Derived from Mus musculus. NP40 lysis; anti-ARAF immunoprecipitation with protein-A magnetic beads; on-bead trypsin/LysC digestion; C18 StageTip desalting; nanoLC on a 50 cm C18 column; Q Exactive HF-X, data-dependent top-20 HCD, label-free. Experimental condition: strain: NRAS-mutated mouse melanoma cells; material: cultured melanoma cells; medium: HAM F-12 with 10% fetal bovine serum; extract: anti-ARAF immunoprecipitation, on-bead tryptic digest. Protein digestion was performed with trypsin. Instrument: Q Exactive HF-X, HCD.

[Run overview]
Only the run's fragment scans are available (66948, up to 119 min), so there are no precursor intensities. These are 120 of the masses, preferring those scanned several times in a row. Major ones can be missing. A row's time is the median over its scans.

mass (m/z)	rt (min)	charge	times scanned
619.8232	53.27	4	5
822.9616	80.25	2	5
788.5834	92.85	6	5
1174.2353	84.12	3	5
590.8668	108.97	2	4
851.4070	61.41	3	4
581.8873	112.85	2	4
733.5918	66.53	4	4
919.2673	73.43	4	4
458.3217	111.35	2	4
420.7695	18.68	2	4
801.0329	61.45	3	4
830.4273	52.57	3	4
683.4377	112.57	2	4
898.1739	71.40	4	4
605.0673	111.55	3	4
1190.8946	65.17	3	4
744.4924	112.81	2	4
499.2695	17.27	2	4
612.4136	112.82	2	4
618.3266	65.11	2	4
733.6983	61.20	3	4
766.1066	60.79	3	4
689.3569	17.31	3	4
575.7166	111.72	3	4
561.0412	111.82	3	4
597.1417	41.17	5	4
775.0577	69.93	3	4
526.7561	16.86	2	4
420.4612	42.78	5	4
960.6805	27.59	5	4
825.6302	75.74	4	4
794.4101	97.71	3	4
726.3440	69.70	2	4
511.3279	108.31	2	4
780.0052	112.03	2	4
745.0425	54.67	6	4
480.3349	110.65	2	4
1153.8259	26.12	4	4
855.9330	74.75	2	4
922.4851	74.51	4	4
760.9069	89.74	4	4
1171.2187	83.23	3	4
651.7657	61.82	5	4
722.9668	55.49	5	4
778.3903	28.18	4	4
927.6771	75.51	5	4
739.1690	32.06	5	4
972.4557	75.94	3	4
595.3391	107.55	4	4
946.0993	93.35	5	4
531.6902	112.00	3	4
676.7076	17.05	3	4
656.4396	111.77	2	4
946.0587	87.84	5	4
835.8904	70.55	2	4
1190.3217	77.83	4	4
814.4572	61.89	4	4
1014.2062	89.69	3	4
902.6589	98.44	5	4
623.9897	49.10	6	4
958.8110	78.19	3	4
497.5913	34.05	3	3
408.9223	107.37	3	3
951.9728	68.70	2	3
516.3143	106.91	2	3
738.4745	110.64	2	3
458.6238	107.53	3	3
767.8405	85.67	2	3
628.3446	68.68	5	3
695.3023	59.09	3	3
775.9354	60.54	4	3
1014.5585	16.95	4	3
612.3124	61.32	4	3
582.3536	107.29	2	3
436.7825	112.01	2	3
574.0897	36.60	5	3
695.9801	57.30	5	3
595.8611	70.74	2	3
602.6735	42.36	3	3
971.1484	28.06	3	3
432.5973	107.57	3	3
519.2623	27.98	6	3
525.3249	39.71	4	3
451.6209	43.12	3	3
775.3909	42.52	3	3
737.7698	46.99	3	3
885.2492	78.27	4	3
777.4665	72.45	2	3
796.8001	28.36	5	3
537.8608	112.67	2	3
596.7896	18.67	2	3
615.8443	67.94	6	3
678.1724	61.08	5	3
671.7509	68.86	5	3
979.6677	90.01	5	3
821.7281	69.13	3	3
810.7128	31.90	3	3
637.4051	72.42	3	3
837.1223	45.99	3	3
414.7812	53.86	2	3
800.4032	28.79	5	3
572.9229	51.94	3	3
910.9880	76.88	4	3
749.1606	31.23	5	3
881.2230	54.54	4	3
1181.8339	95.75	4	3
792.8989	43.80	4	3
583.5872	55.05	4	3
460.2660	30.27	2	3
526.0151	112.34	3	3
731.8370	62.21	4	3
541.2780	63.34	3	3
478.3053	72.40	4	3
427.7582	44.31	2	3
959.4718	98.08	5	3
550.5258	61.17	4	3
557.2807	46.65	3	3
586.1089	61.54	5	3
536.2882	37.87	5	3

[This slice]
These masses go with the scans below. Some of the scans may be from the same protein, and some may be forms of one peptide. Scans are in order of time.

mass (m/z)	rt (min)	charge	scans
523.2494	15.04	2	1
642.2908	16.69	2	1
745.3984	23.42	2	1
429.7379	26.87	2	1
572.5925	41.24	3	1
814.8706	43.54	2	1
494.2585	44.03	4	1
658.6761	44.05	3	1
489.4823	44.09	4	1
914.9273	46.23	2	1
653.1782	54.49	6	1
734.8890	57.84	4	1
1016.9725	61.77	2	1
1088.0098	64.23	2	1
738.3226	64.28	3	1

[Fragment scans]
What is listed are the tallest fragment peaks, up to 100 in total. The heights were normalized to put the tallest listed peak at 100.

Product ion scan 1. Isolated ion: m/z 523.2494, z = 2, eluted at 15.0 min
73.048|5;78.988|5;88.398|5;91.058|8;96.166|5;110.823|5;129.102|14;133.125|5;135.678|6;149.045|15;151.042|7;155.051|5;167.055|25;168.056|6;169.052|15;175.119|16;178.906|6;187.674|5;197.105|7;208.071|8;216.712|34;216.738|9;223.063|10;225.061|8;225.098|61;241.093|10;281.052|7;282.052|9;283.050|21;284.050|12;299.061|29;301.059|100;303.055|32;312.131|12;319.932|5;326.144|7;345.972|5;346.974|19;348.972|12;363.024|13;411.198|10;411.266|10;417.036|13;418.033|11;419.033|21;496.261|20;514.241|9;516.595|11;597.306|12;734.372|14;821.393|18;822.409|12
Assignments: 175.119 y1, 197.105 a2, 225.098 b2, 312.131 b3, 326.144 int. SHT, 411.198 y7^2, 496.261 y4, 514.241 precursor-H2O^2, 597.306 y5, 734.372 y6, 821.393 y7
Interpretation: SHSHTPSHR 99%

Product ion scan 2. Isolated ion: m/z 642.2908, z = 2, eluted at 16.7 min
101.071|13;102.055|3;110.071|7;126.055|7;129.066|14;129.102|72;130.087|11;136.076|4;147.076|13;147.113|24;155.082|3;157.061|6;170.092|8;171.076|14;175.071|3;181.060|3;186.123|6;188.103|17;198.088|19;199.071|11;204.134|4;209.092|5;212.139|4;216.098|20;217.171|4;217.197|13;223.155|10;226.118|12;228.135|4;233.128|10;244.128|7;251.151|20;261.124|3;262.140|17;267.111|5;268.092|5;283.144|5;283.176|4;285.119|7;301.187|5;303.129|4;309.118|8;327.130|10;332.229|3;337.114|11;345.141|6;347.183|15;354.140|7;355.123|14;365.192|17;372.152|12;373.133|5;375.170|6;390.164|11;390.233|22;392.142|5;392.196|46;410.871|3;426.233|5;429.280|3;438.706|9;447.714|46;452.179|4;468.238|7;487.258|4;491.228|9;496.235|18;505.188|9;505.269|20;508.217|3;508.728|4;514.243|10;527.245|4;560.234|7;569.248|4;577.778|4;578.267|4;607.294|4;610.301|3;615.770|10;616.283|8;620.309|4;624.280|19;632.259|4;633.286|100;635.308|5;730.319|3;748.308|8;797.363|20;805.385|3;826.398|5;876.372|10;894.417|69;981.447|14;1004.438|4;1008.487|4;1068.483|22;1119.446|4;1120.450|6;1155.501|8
Assignments: 101.071 a1, 102.055 immonium E, 129.102 y1-H2O, 130.087 y1-NH3, 136.076 immonium Y, 147.076 int. SS-CO, 147.113 y1, 157.061 int. SS-H2O, 175.071 int. SS, 188.103 a2, 198.088 b2-H2O, 199.071 b2-NH3, 216.098 b2, 233.128 int. PY-CO, 244.128 y2-H2O, 261.124 int. PY, 262.140 y2, 285.119 b3-H2O, 303.129 b3, 372.152 b4-H2O, 373.133 b4-NH3, 390.164 b4, 390.233 y3, 438.706 y7-H2O^2, 447.714 y7^2, 487.258 y4-H2O, 491.228 y8^2, 505.269 y4, 560.234 b10-H2O^2, 569.248 b10^2, 578.267 y10^2, 616.283 y5-H2O, 632.259 b6-H2O, 633.286 precursor-H2O^2, 797.363 y6, 894.417 y7, 981.447 y8, 1004.438 b9-H2O, 1068.483 y9, 1119.446 b10-H2O, 1120.450 b10-NH3, 1155.501 y10
Interpretation: QSSSPYEDKDK 99%

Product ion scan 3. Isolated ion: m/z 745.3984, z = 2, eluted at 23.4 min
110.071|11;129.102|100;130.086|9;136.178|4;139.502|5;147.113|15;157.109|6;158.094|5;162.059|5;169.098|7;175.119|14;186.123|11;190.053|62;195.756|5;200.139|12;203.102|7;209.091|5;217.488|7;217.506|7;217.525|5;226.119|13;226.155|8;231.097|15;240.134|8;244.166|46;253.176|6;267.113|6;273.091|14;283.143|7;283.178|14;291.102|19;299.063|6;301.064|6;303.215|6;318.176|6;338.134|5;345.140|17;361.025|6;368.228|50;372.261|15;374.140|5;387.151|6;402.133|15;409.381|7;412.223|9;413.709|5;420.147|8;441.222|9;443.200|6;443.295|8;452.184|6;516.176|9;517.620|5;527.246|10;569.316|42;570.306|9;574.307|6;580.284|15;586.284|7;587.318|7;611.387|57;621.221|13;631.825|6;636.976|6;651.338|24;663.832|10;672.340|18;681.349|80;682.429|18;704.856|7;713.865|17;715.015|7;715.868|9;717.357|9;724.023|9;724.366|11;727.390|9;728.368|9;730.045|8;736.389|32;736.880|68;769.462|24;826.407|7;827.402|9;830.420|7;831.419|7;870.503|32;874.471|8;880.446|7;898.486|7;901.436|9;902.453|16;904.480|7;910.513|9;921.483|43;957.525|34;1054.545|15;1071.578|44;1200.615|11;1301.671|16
Assignments: 110.071 immonium H, 129.102 y1-H2O, 130.086 y1-NH3, 147.113 y1, 303.215 y2, 569.316 y4, 580.284 b5, 663.832 b11-NH3^2, 672.340 b11^2, 736.389 precursor-H2O^2, 736.880 precursor-NH3^2, 910.513 y7, 921.483 b8
Interpretation: RPNPDILDHERK 90%

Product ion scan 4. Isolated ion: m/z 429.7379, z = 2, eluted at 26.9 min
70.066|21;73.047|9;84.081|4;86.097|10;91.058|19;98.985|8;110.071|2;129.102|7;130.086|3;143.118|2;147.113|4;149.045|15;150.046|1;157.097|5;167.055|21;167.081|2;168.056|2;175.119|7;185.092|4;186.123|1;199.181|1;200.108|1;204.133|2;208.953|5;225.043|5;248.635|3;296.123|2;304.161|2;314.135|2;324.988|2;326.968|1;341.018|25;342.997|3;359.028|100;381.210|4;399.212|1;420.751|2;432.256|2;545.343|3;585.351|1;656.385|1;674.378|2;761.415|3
Assignments: 70.066 immonium P, 84.081 immonium K-NH3, 86.097 immonium L/I, 157.097 a2, 167.081 b2-H2O, 175.119 y1, 185.092 b2, 296.123 b3-H2O, 304.161 y2, 314.135 b3, 381.210 y6^2, 432.256 y3, 545.343 y4, 674.378 y5, 761.415 y6
Interpretation: PSELKER 95%

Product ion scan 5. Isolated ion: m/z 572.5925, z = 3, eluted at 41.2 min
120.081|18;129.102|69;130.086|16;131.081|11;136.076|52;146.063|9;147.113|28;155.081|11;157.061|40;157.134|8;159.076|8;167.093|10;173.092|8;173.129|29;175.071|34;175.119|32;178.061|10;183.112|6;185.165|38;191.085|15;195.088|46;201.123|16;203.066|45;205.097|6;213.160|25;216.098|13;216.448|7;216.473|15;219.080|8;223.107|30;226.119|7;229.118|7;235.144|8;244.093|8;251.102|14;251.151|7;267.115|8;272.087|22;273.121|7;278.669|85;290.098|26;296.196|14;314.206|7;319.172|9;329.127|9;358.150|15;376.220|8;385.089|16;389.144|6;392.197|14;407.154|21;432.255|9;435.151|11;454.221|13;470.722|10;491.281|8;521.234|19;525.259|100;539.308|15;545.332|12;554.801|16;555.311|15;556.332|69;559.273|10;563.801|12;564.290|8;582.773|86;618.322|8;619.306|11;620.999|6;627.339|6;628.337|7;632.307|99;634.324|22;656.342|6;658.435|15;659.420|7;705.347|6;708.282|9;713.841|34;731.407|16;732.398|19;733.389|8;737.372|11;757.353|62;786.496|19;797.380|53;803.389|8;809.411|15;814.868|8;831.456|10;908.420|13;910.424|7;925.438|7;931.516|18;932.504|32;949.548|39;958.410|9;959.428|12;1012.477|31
Assignments: 120.081 immonium F, 136.076 immonium Y, 175.071 a2, 175.119 y1, 203.066 b2, 272.087 b3-H2O, 278.669 y4^2, 290.098 b3, 435.151 b4-H2O, 525.259 y9^2, 539.308 y4-NH3, 556.332 y4, 582.773 y10^2, 632.307 y11^2, 713.841 y12^2, 757.353 y13^2, 814.868 y14^2
Interpretation: SDSYVDGSSFDPQRR 99%

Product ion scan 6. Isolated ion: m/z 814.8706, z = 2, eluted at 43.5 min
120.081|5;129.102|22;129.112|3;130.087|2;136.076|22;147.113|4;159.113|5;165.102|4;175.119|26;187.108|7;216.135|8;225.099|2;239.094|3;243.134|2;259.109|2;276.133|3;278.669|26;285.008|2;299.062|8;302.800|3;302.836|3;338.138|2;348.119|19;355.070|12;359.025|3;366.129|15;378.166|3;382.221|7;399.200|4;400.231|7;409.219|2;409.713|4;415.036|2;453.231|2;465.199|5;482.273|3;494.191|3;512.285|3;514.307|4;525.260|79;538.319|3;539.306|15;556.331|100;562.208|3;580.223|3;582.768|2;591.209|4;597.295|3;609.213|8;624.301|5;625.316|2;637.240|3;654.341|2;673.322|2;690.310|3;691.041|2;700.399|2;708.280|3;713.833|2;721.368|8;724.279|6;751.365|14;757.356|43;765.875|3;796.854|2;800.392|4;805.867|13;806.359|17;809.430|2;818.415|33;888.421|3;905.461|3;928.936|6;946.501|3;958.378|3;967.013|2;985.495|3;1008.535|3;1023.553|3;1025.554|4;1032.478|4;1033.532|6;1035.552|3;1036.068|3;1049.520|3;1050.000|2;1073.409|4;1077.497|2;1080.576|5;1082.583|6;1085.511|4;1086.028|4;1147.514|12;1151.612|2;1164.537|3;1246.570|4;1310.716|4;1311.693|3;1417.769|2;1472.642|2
Against scan 5, this peptide measures about 87.03 Da lighter. Recurring here: scan 5's y1, y4, y9^2, y10^2, y12^2 and y13^2.
Assignments: 120.081 immonium F, 129.112 immonium R, 136.076 immonium Y, 175.119 y1, 338.138 a3, 348.119 b3-H2O, 366.129 b3, 378.166 int. YVD, 382.221 int. PQR, 453.231 y7^2, 465.199 b4, 525.260 y9^2, 538.319 y4-H2O, 539.306 y4-NH3, 556.331 y4, 562.208 b5-H2O, 580.223 b5, 582.768 y10^2, 637.240 b6, 654.341 y5-NH3, 713.833 y12^2, 724.279 b7, 757.356 y13^2, 805.867 precursor-H2O^2, 806.359 precursor-NH3^2, 818.415 y6, 888.421 y7-NH3, 905.461 y7, 958.378 b9, 1032.478 y9-NH3, 1049.520 y9, 1073.409 b10, 1147.514 y10-NH3, 1164.537 y10, 1246.570 y11-NH3
Interpretation: DSYVDGSSFDPQRR 99%

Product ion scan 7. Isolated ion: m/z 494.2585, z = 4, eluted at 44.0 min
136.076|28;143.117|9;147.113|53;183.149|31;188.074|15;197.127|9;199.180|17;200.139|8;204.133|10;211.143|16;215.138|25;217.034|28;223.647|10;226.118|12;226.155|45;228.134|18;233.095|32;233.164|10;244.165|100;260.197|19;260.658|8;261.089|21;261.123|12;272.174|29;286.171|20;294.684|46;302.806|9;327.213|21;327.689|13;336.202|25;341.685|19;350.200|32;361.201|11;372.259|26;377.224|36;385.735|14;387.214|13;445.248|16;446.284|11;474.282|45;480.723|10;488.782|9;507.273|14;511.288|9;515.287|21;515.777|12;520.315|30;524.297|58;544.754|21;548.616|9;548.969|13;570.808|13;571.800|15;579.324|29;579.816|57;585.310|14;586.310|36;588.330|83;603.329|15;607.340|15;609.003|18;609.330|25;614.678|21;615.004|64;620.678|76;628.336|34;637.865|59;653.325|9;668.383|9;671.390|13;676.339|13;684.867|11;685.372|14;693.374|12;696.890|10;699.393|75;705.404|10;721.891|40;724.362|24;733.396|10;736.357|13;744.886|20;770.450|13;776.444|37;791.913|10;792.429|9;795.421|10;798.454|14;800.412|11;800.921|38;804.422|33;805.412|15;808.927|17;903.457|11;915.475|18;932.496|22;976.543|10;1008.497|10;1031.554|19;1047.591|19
Assignments: 136.076 immonium Y, 147.113 y1, 233.095 a2, 260.197 y2, 260.658 y4^2, 261.089 b2, 515.287 y14^3, 520.315 y4, 607.340 y5, 615.004 y17^3, 721.891 y13^2, 724.362 b7-H2O, 791.913 y15-H2O^2, 795.421 y7, 800.921 y15^2
Interpretation: MELGTPLRHSGSTSPYLK 99%
Apparently also in the isolation window: LGRFPQVQAFVRSDKPK (4+, m/z 494.03): 244.165 y2, 327.213 b3, 372.259 y3, 474.282 b4, 699.393 b6, 1047.591 y9

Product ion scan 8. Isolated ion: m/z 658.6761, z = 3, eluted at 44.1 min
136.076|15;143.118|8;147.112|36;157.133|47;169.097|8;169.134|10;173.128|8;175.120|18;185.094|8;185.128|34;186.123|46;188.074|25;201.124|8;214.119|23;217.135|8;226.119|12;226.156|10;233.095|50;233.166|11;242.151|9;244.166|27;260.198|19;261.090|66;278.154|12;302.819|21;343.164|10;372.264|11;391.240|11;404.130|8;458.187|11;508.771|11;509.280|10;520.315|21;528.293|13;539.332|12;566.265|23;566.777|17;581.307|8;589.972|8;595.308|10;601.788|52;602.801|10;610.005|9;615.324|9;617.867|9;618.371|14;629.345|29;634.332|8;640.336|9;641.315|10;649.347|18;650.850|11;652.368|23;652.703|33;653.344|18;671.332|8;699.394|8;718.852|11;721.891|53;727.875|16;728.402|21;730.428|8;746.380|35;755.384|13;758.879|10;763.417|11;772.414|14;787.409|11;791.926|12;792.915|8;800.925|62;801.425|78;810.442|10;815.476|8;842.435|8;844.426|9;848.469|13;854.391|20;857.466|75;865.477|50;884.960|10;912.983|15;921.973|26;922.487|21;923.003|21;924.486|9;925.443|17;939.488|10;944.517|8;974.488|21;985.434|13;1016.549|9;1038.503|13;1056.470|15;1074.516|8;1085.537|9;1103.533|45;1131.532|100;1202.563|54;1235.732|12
The same neutral mass as scan 7, in a different charge state and at about the same time. Recurring here: that scan's b2, y1, y2, y4, y13^2 and y15^2.
Assignments: 136.076 immonium Y, 147.112 y1, 233.095 a2, 260.198 y2, 261.090 b2, 520.315 y4, 718.852 b14-H2O^2, 721.891 y13^2, 772.414 y14^2, 791.926 y15-H2O^2, 800.925 y15^2, 801.425 y15^2 M+1, 848.469 y16-H2O^2, 857.466 y16^2, 912.983 y17-H2O^2
Interpretation: MELGTPLRHSGSTSPYLK 99%

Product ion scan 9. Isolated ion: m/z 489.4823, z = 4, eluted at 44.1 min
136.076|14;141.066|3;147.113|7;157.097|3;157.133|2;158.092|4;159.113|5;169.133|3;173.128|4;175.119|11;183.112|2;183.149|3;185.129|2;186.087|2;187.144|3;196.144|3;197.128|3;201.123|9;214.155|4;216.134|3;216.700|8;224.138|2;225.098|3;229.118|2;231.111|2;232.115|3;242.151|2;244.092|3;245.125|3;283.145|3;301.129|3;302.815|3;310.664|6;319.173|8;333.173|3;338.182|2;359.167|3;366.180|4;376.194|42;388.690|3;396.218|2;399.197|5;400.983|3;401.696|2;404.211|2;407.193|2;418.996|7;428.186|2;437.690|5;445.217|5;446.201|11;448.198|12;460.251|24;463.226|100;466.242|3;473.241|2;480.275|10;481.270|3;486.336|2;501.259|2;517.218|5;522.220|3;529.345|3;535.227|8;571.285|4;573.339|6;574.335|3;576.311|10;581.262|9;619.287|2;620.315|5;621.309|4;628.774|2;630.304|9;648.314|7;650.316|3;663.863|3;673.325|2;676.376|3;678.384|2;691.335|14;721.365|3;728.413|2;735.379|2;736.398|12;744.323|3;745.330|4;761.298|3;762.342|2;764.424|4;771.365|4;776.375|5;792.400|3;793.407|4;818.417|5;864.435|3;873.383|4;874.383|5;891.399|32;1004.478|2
Assignments: 147.113 y1, 157.097 b2, 399.197 y6^2, 407.193 y3, 448.198 y7-NH3^2, 522.220 y4, 581.262 y15^3, 619.287 y17^3, 650.316 y5, 762.342 y13-H2O^2, 771.365 y13^2, 891.399 y16-NH3^2
Interpretation: VGGAEGTKLDDDFKDMEK 90%

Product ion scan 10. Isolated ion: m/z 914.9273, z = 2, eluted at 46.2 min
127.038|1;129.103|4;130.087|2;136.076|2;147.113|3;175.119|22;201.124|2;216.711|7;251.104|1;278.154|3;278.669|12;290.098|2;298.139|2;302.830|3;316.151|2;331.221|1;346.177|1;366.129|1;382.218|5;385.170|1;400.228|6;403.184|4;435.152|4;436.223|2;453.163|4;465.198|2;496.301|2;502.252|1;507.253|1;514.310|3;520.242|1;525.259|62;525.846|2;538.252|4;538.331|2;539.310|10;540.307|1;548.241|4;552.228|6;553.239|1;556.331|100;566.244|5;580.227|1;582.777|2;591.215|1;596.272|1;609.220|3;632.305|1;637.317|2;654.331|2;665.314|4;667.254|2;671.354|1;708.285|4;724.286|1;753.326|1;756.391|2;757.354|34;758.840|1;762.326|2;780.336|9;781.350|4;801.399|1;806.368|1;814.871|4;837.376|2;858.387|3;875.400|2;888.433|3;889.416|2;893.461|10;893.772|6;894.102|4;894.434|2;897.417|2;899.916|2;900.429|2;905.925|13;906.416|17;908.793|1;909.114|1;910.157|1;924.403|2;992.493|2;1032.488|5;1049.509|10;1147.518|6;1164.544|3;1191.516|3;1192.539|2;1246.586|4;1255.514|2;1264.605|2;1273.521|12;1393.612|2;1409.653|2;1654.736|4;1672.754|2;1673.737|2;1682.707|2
Against scan 5, the neutral mass is about 113.08 Da heavier. Shared peaks include that scan's y1, y4, y9^2, y10^2, y11^2, y13^2 and y14^2. Moved by the same mass: scan 5's b2 to 316.151 (b3 here), b3 to 403.184 (b4 here).
Assignments: 136.076 immonium Y, 175.119 y1, 201.124 b2, 251.104 int. SY, 290.098 int. SDS, 298.139 b3-H2O, 316.151 b3, 331.221 y2, 366.129 int. DSY, 382.218 int. PQR, 385.170 b4-H2O, 403.184 b4, 453.163 int. SDSY, 465.198 int. DSYV, 525.259 y9^2, 538.252 a5, 539.310 y4-NH3, 548.241 b5-H2O, 556.331 y4, 566.244 b5, 582.777 y10^2, 632.305 y11^2, 637.317 a6, 654.331 y5-NH3, 665.314 b6, 671.354 y5, 757.354 y13^2, 762.326 b7-H2O, 780.336 b7, 801.399 y6-NH3, 806.368 y14-NH3^2, 814.871 y14^2, 837.376 b8, 858.387 y15^2, 888.433 y7-NH3, 905.925 precursor-H2O^2, 906.416 precursor-NH3^2, 924.403 b9, 992.493 y8, 1032.488 y9-NH3, 1049.509 y9, 1147.518 y10-NH3, 1164.544 y10, 1246.586 y11-NH3, 1255.514 b12-H2O, 1273.521 b12, 1409.653 y12-NH3, 1654.736 b15
Interpretation: ISDSYVDGSSFDPQRR 99%

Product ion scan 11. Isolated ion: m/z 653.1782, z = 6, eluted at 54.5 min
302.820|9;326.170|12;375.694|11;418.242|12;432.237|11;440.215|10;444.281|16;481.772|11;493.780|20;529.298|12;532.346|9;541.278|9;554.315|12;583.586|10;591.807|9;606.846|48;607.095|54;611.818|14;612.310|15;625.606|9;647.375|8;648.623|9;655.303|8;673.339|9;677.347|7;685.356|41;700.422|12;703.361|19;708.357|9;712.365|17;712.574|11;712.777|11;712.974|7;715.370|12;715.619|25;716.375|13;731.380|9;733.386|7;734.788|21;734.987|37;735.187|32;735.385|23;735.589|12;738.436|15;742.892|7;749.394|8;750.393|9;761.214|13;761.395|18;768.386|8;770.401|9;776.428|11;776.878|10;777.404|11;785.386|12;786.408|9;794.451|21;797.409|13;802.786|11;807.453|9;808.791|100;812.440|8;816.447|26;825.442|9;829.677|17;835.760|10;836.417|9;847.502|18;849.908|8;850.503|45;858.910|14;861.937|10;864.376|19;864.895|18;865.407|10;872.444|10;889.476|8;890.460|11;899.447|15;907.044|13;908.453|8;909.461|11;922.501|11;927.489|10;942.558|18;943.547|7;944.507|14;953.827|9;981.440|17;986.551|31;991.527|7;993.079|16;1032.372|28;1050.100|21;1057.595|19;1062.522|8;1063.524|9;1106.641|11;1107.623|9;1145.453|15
Assignments: 541.278 y9^2, 591.807 y10^2, 685.356 y6-H2O, 703.361 y6, 761.395 b14-NH3^2, 797.409 y14-NH3^2, 816.447 y7, 825.442 b7-H2O, 835.760 y22^3, 927.489 y8-NH3, 944.507 y8
Interpretation: LMLLEKDVNPGAKEETPGQRPVVTETHQLAELNEK 60%

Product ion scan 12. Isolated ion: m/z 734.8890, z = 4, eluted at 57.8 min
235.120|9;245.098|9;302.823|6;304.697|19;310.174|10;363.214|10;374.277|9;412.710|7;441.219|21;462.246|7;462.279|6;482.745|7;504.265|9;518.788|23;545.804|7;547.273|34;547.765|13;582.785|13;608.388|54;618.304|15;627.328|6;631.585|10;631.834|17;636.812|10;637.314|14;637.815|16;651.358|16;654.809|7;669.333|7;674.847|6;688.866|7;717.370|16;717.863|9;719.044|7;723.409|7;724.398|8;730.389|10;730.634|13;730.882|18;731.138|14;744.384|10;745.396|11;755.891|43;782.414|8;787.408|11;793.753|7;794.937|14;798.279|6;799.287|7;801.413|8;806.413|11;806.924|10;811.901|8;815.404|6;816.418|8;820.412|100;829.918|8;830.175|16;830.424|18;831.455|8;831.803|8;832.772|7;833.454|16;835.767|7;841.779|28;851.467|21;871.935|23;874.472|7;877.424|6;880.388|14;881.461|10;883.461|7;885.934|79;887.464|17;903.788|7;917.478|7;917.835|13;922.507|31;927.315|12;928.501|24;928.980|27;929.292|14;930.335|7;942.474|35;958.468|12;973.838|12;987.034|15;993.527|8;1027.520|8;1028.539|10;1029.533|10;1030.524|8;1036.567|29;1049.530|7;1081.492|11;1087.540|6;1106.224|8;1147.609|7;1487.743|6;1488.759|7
Assignments: 441.219 y3, 482.745 b8^2, 547.273 b9^2, 582.785 b10^2, 618.304 b11^2, 669.333 y5, 674.847 b12^2, 719.044 b19^3, 730.389 precursor-H2O^4, 730.634 precursor-NH3^4, 730.882 precursor-NH3^4 M+1, 731.138 precursor-NH3^4 M+2, 745.396 y12^2, 782.414 y6, 794.937 y13^2, 831.455 y21^3, 832.772 b22^3, 851.467 y14^2, 874.472 y22^3, 917.478 y23^3, 922.507 y16^2, 987.034 y17^2
Interpretation: GEEELRHLEAALVKRPNPDILDHER 99%

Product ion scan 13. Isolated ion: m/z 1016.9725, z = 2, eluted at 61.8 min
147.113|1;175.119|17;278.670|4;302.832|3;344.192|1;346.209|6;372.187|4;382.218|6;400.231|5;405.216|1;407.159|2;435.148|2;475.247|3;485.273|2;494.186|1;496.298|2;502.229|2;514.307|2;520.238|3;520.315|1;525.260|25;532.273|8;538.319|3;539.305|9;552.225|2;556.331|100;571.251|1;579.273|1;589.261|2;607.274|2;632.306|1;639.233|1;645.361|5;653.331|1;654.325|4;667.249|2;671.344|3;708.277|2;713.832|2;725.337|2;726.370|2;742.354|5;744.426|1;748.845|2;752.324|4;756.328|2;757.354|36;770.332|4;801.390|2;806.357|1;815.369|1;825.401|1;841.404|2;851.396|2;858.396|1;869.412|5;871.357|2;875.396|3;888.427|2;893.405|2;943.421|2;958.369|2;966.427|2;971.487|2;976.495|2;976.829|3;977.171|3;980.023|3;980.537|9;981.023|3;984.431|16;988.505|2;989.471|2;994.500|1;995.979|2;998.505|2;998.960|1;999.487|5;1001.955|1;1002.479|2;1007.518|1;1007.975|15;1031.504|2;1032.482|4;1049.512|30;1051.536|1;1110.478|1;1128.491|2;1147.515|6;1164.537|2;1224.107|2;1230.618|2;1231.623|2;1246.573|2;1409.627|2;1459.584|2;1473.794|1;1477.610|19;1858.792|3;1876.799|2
Against scan 10, this peptide measures about 204.09 Da heavier. Recurring here: that scan's y1, y4, y9, y9^2, y10, y11^2, y13^2 and y15^2. Shifted by that mass: that scan's b2 to 405.216 (b4 here), b3 to 520.238 (b5 here), b4 to 607.274 (b6 here), b5 to 770.332 (b7 here), b6 to 869.412 (b8 here).
Assignments: 175.119 y1, 382.218 int. PQR, 405.216 b4, 502.229 b5-H2O, 520.238 b5, 525.260 y9^2, 538.319 y4-H2O, 539.305 y4-NH3, 556.331 y4, 579.273 a6, 589.261 b6-H2O, 607.274 b6, 632.306 y11^2, 654.325 y5-NH3, 713.832 y12^2, 748.845 y13-NH3^2, 752.324 b7-H2O, 757.354 y13^2, 770.332 b7, 801.390 y6-NH3, 806.357 y14-NH3^2, 841.404 a8, 851.396 b8-H2O, 858.396 y15^2, 869.412 b8, 888.427 y7-NH3, 943.421 y17^2, 966.427 b9-H2O, 984.431 b9, 1007.975 precursor-H2O^2, 1031.504 y9-H2O, 1032.482 y9-NH3, 1049.512 y9, 1110.478 b11-H2O, 1128.491 b11, 1147.515 y10-NH3, 1164.537 y10, 1246.573 y11-NH3, 1409.627 y12-NH3, 1459.584 b14-H2O, 1477.610 b14, 1858.792 b17
Interpretation: FGISDSYVDGSSFDPQRR 99%

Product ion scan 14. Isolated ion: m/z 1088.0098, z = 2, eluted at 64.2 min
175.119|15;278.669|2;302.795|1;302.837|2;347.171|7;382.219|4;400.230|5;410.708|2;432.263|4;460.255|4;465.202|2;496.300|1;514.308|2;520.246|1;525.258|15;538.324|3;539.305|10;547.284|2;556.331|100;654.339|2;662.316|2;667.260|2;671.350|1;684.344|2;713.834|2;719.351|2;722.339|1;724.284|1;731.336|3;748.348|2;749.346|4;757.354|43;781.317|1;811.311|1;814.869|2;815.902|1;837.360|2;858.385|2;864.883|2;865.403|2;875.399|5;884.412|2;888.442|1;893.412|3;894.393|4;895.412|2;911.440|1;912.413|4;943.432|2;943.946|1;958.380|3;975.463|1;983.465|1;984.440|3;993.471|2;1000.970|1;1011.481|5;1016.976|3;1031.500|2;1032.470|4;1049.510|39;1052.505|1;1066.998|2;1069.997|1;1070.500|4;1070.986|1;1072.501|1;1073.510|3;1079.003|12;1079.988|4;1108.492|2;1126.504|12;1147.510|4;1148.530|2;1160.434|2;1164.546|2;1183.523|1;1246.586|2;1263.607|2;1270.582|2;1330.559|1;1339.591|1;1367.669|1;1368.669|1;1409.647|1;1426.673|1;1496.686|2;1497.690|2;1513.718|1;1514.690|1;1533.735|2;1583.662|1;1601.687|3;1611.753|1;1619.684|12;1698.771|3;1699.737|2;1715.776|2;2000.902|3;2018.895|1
Against scan 13, the neutral mass is about 142.07 Da heavier. Recurring here: that scan's y1, y4, y9, y10, y12^2, y13^2, y15^2 and y17^2. Moved by the same mass: that scan's b4 to 547.284 (b6 here), b5 to 662.316 (b7 here), b6 to 749.346 (b8 here), b7 to 912.413 (b9 here), b8 to 1011.481 (b10 here).
Assignments: 175.119 y1, 347.171 b4, 382.219 int. PQR, 432.263 a5, 460.255 b5, 538.324 y4-H2O, 539.305 y4-NH3, 547.284 b6, 556.331 y4, 654.339 y5-NH3, 662.316 b7, 671.350 y5, 713.834 y12^2, 731.336 b8-H2O, 748.348 y13-H2O^2, 749.346 b8, 757.354 y13^2, 814.869 y14^2, 858.385 y15^2, 884.412 a9, 888.442 y7-NH3, 894.393 b9-H2O, 912.413 b9, 943.432 y17^2, 975.463 y8-NH3, 993.471 b10-H2O, 1011.481 b10, 1016.976 y18^2, 1031.500 y9-H2O, 1032.470 y9-NH3, 1049.510 y9, 1052.505 y19^2, 1079.003 precursor-H2O^2, 1108.492 b11-H2O, 1126.504 b11, 1147.510 y10-NH3, 1164.546 y10, 1183.523 b12, 1246.586 y11-NH3, 1263.607 y11, 1339.591 b14-H2O, 1409.647 y12-NH3, 1426.673 y12, 1496.686 y13-NH3, 1497.690 y13-NH3 M+1, 1513.718 y13, 1601.687 b16-H2O, 1619.684 b16, 1715.776 y15, 2000.902 b19
Interpretation: AAFGISDSYVDGSSFDPQRR 99%

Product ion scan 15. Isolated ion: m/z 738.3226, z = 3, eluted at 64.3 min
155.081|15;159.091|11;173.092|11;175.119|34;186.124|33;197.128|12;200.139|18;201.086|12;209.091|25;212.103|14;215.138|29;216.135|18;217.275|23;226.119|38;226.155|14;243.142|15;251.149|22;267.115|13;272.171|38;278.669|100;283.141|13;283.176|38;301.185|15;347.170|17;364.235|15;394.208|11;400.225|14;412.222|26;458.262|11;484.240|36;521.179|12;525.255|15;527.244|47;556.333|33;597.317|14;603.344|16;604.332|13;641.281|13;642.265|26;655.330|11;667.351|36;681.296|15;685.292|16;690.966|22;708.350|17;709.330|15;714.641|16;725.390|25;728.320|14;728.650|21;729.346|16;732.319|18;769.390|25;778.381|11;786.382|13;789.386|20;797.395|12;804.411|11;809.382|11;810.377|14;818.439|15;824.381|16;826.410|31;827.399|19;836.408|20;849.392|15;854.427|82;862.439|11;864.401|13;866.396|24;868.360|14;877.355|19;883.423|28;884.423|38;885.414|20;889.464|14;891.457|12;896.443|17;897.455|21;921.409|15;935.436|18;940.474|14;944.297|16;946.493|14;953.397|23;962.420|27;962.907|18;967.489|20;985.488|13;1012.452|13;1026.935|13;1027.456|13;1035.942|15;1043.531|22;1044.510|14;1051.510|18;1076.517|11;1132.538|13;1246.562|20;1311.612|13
Assignments: 175.119 y1, 278.669 y4^2, 347.170 b4, 525.255 y9^2, 556.333 y4, 642.265 y11-H2O^2, 690.966 y18^3, 714.641 y19^3, 732.319 precursor-H2O^3, 818.439 y6, 868.360 y15-H2O^2, 877.355 y15^2, 953.397 y17-H2O^2, 962.420 y17^2, 1026.935 y18-H2O^2, 1035.942 y18^2
Interpretation: AAFGISDSYVDGSSFDPQRR with a calcium ion in place of two protons (+37.947 Da); the site is not settled 40%

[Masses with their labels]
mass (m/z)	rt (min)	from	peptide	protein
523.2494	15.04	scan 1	SHSHTPSHR	Srrm2
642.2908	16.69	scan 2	QSSSPYEDKDK	Srrm2
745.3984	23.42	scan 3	RPNPDILDHERK	Srrm2
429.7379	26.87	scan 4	PSELKER	Srrm2
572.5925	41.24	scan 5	SDSYVDGSSFDPQRR	Srrm2
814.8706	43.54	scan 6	DSYVDGSSFDPQRR	Srrm2
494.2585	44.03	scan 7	MELGTPLRHSGSTSPYLK	Srrm2
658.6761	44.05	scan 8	MELGTPLRHSGSTSPYLK	Srrm2
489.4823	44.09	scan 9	VGGAEGTKLDDDFKDMEK	Sh3gl1
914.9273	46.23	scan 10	ISDSYVDGSSFDPQRR	Srrm2
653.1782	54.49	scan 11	LMLLEKDVNPGAKEETPGQRPVVTETHQLAELNEK (uncertain)	Srrm2, if the peptide is right
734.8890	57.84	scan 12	GEEELRHLEAALVKRPNPDILDHER	Srrm2
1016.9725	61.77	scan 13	FGISDSYVDGSSFDPQRR	Srrm2
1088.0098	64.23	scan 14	AAFGISDSYVDGSSFDPQRR	Srrm2
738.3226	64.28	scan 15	AAFGISDSYVDGSSFDPQRR and a calcium ion in place of two protons (+37.947 Da), position not fixed by the fragments (only a guess)	Srrm2, if the peptide is right

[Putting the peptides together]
- Scans 1, 2, 3, 4, 5, 6, 7, 8, 10, 12, 13 and 14: 11 peptides of Serine/arginine repetitive matrix protein 2 (Srrm2, Q8BTI8). These scans cover residues 38-63, 137-156, 330-340, 470-478, 951-968 and 1126-1132 of its 2703 residues. Scans 11 and 15 may belong here too.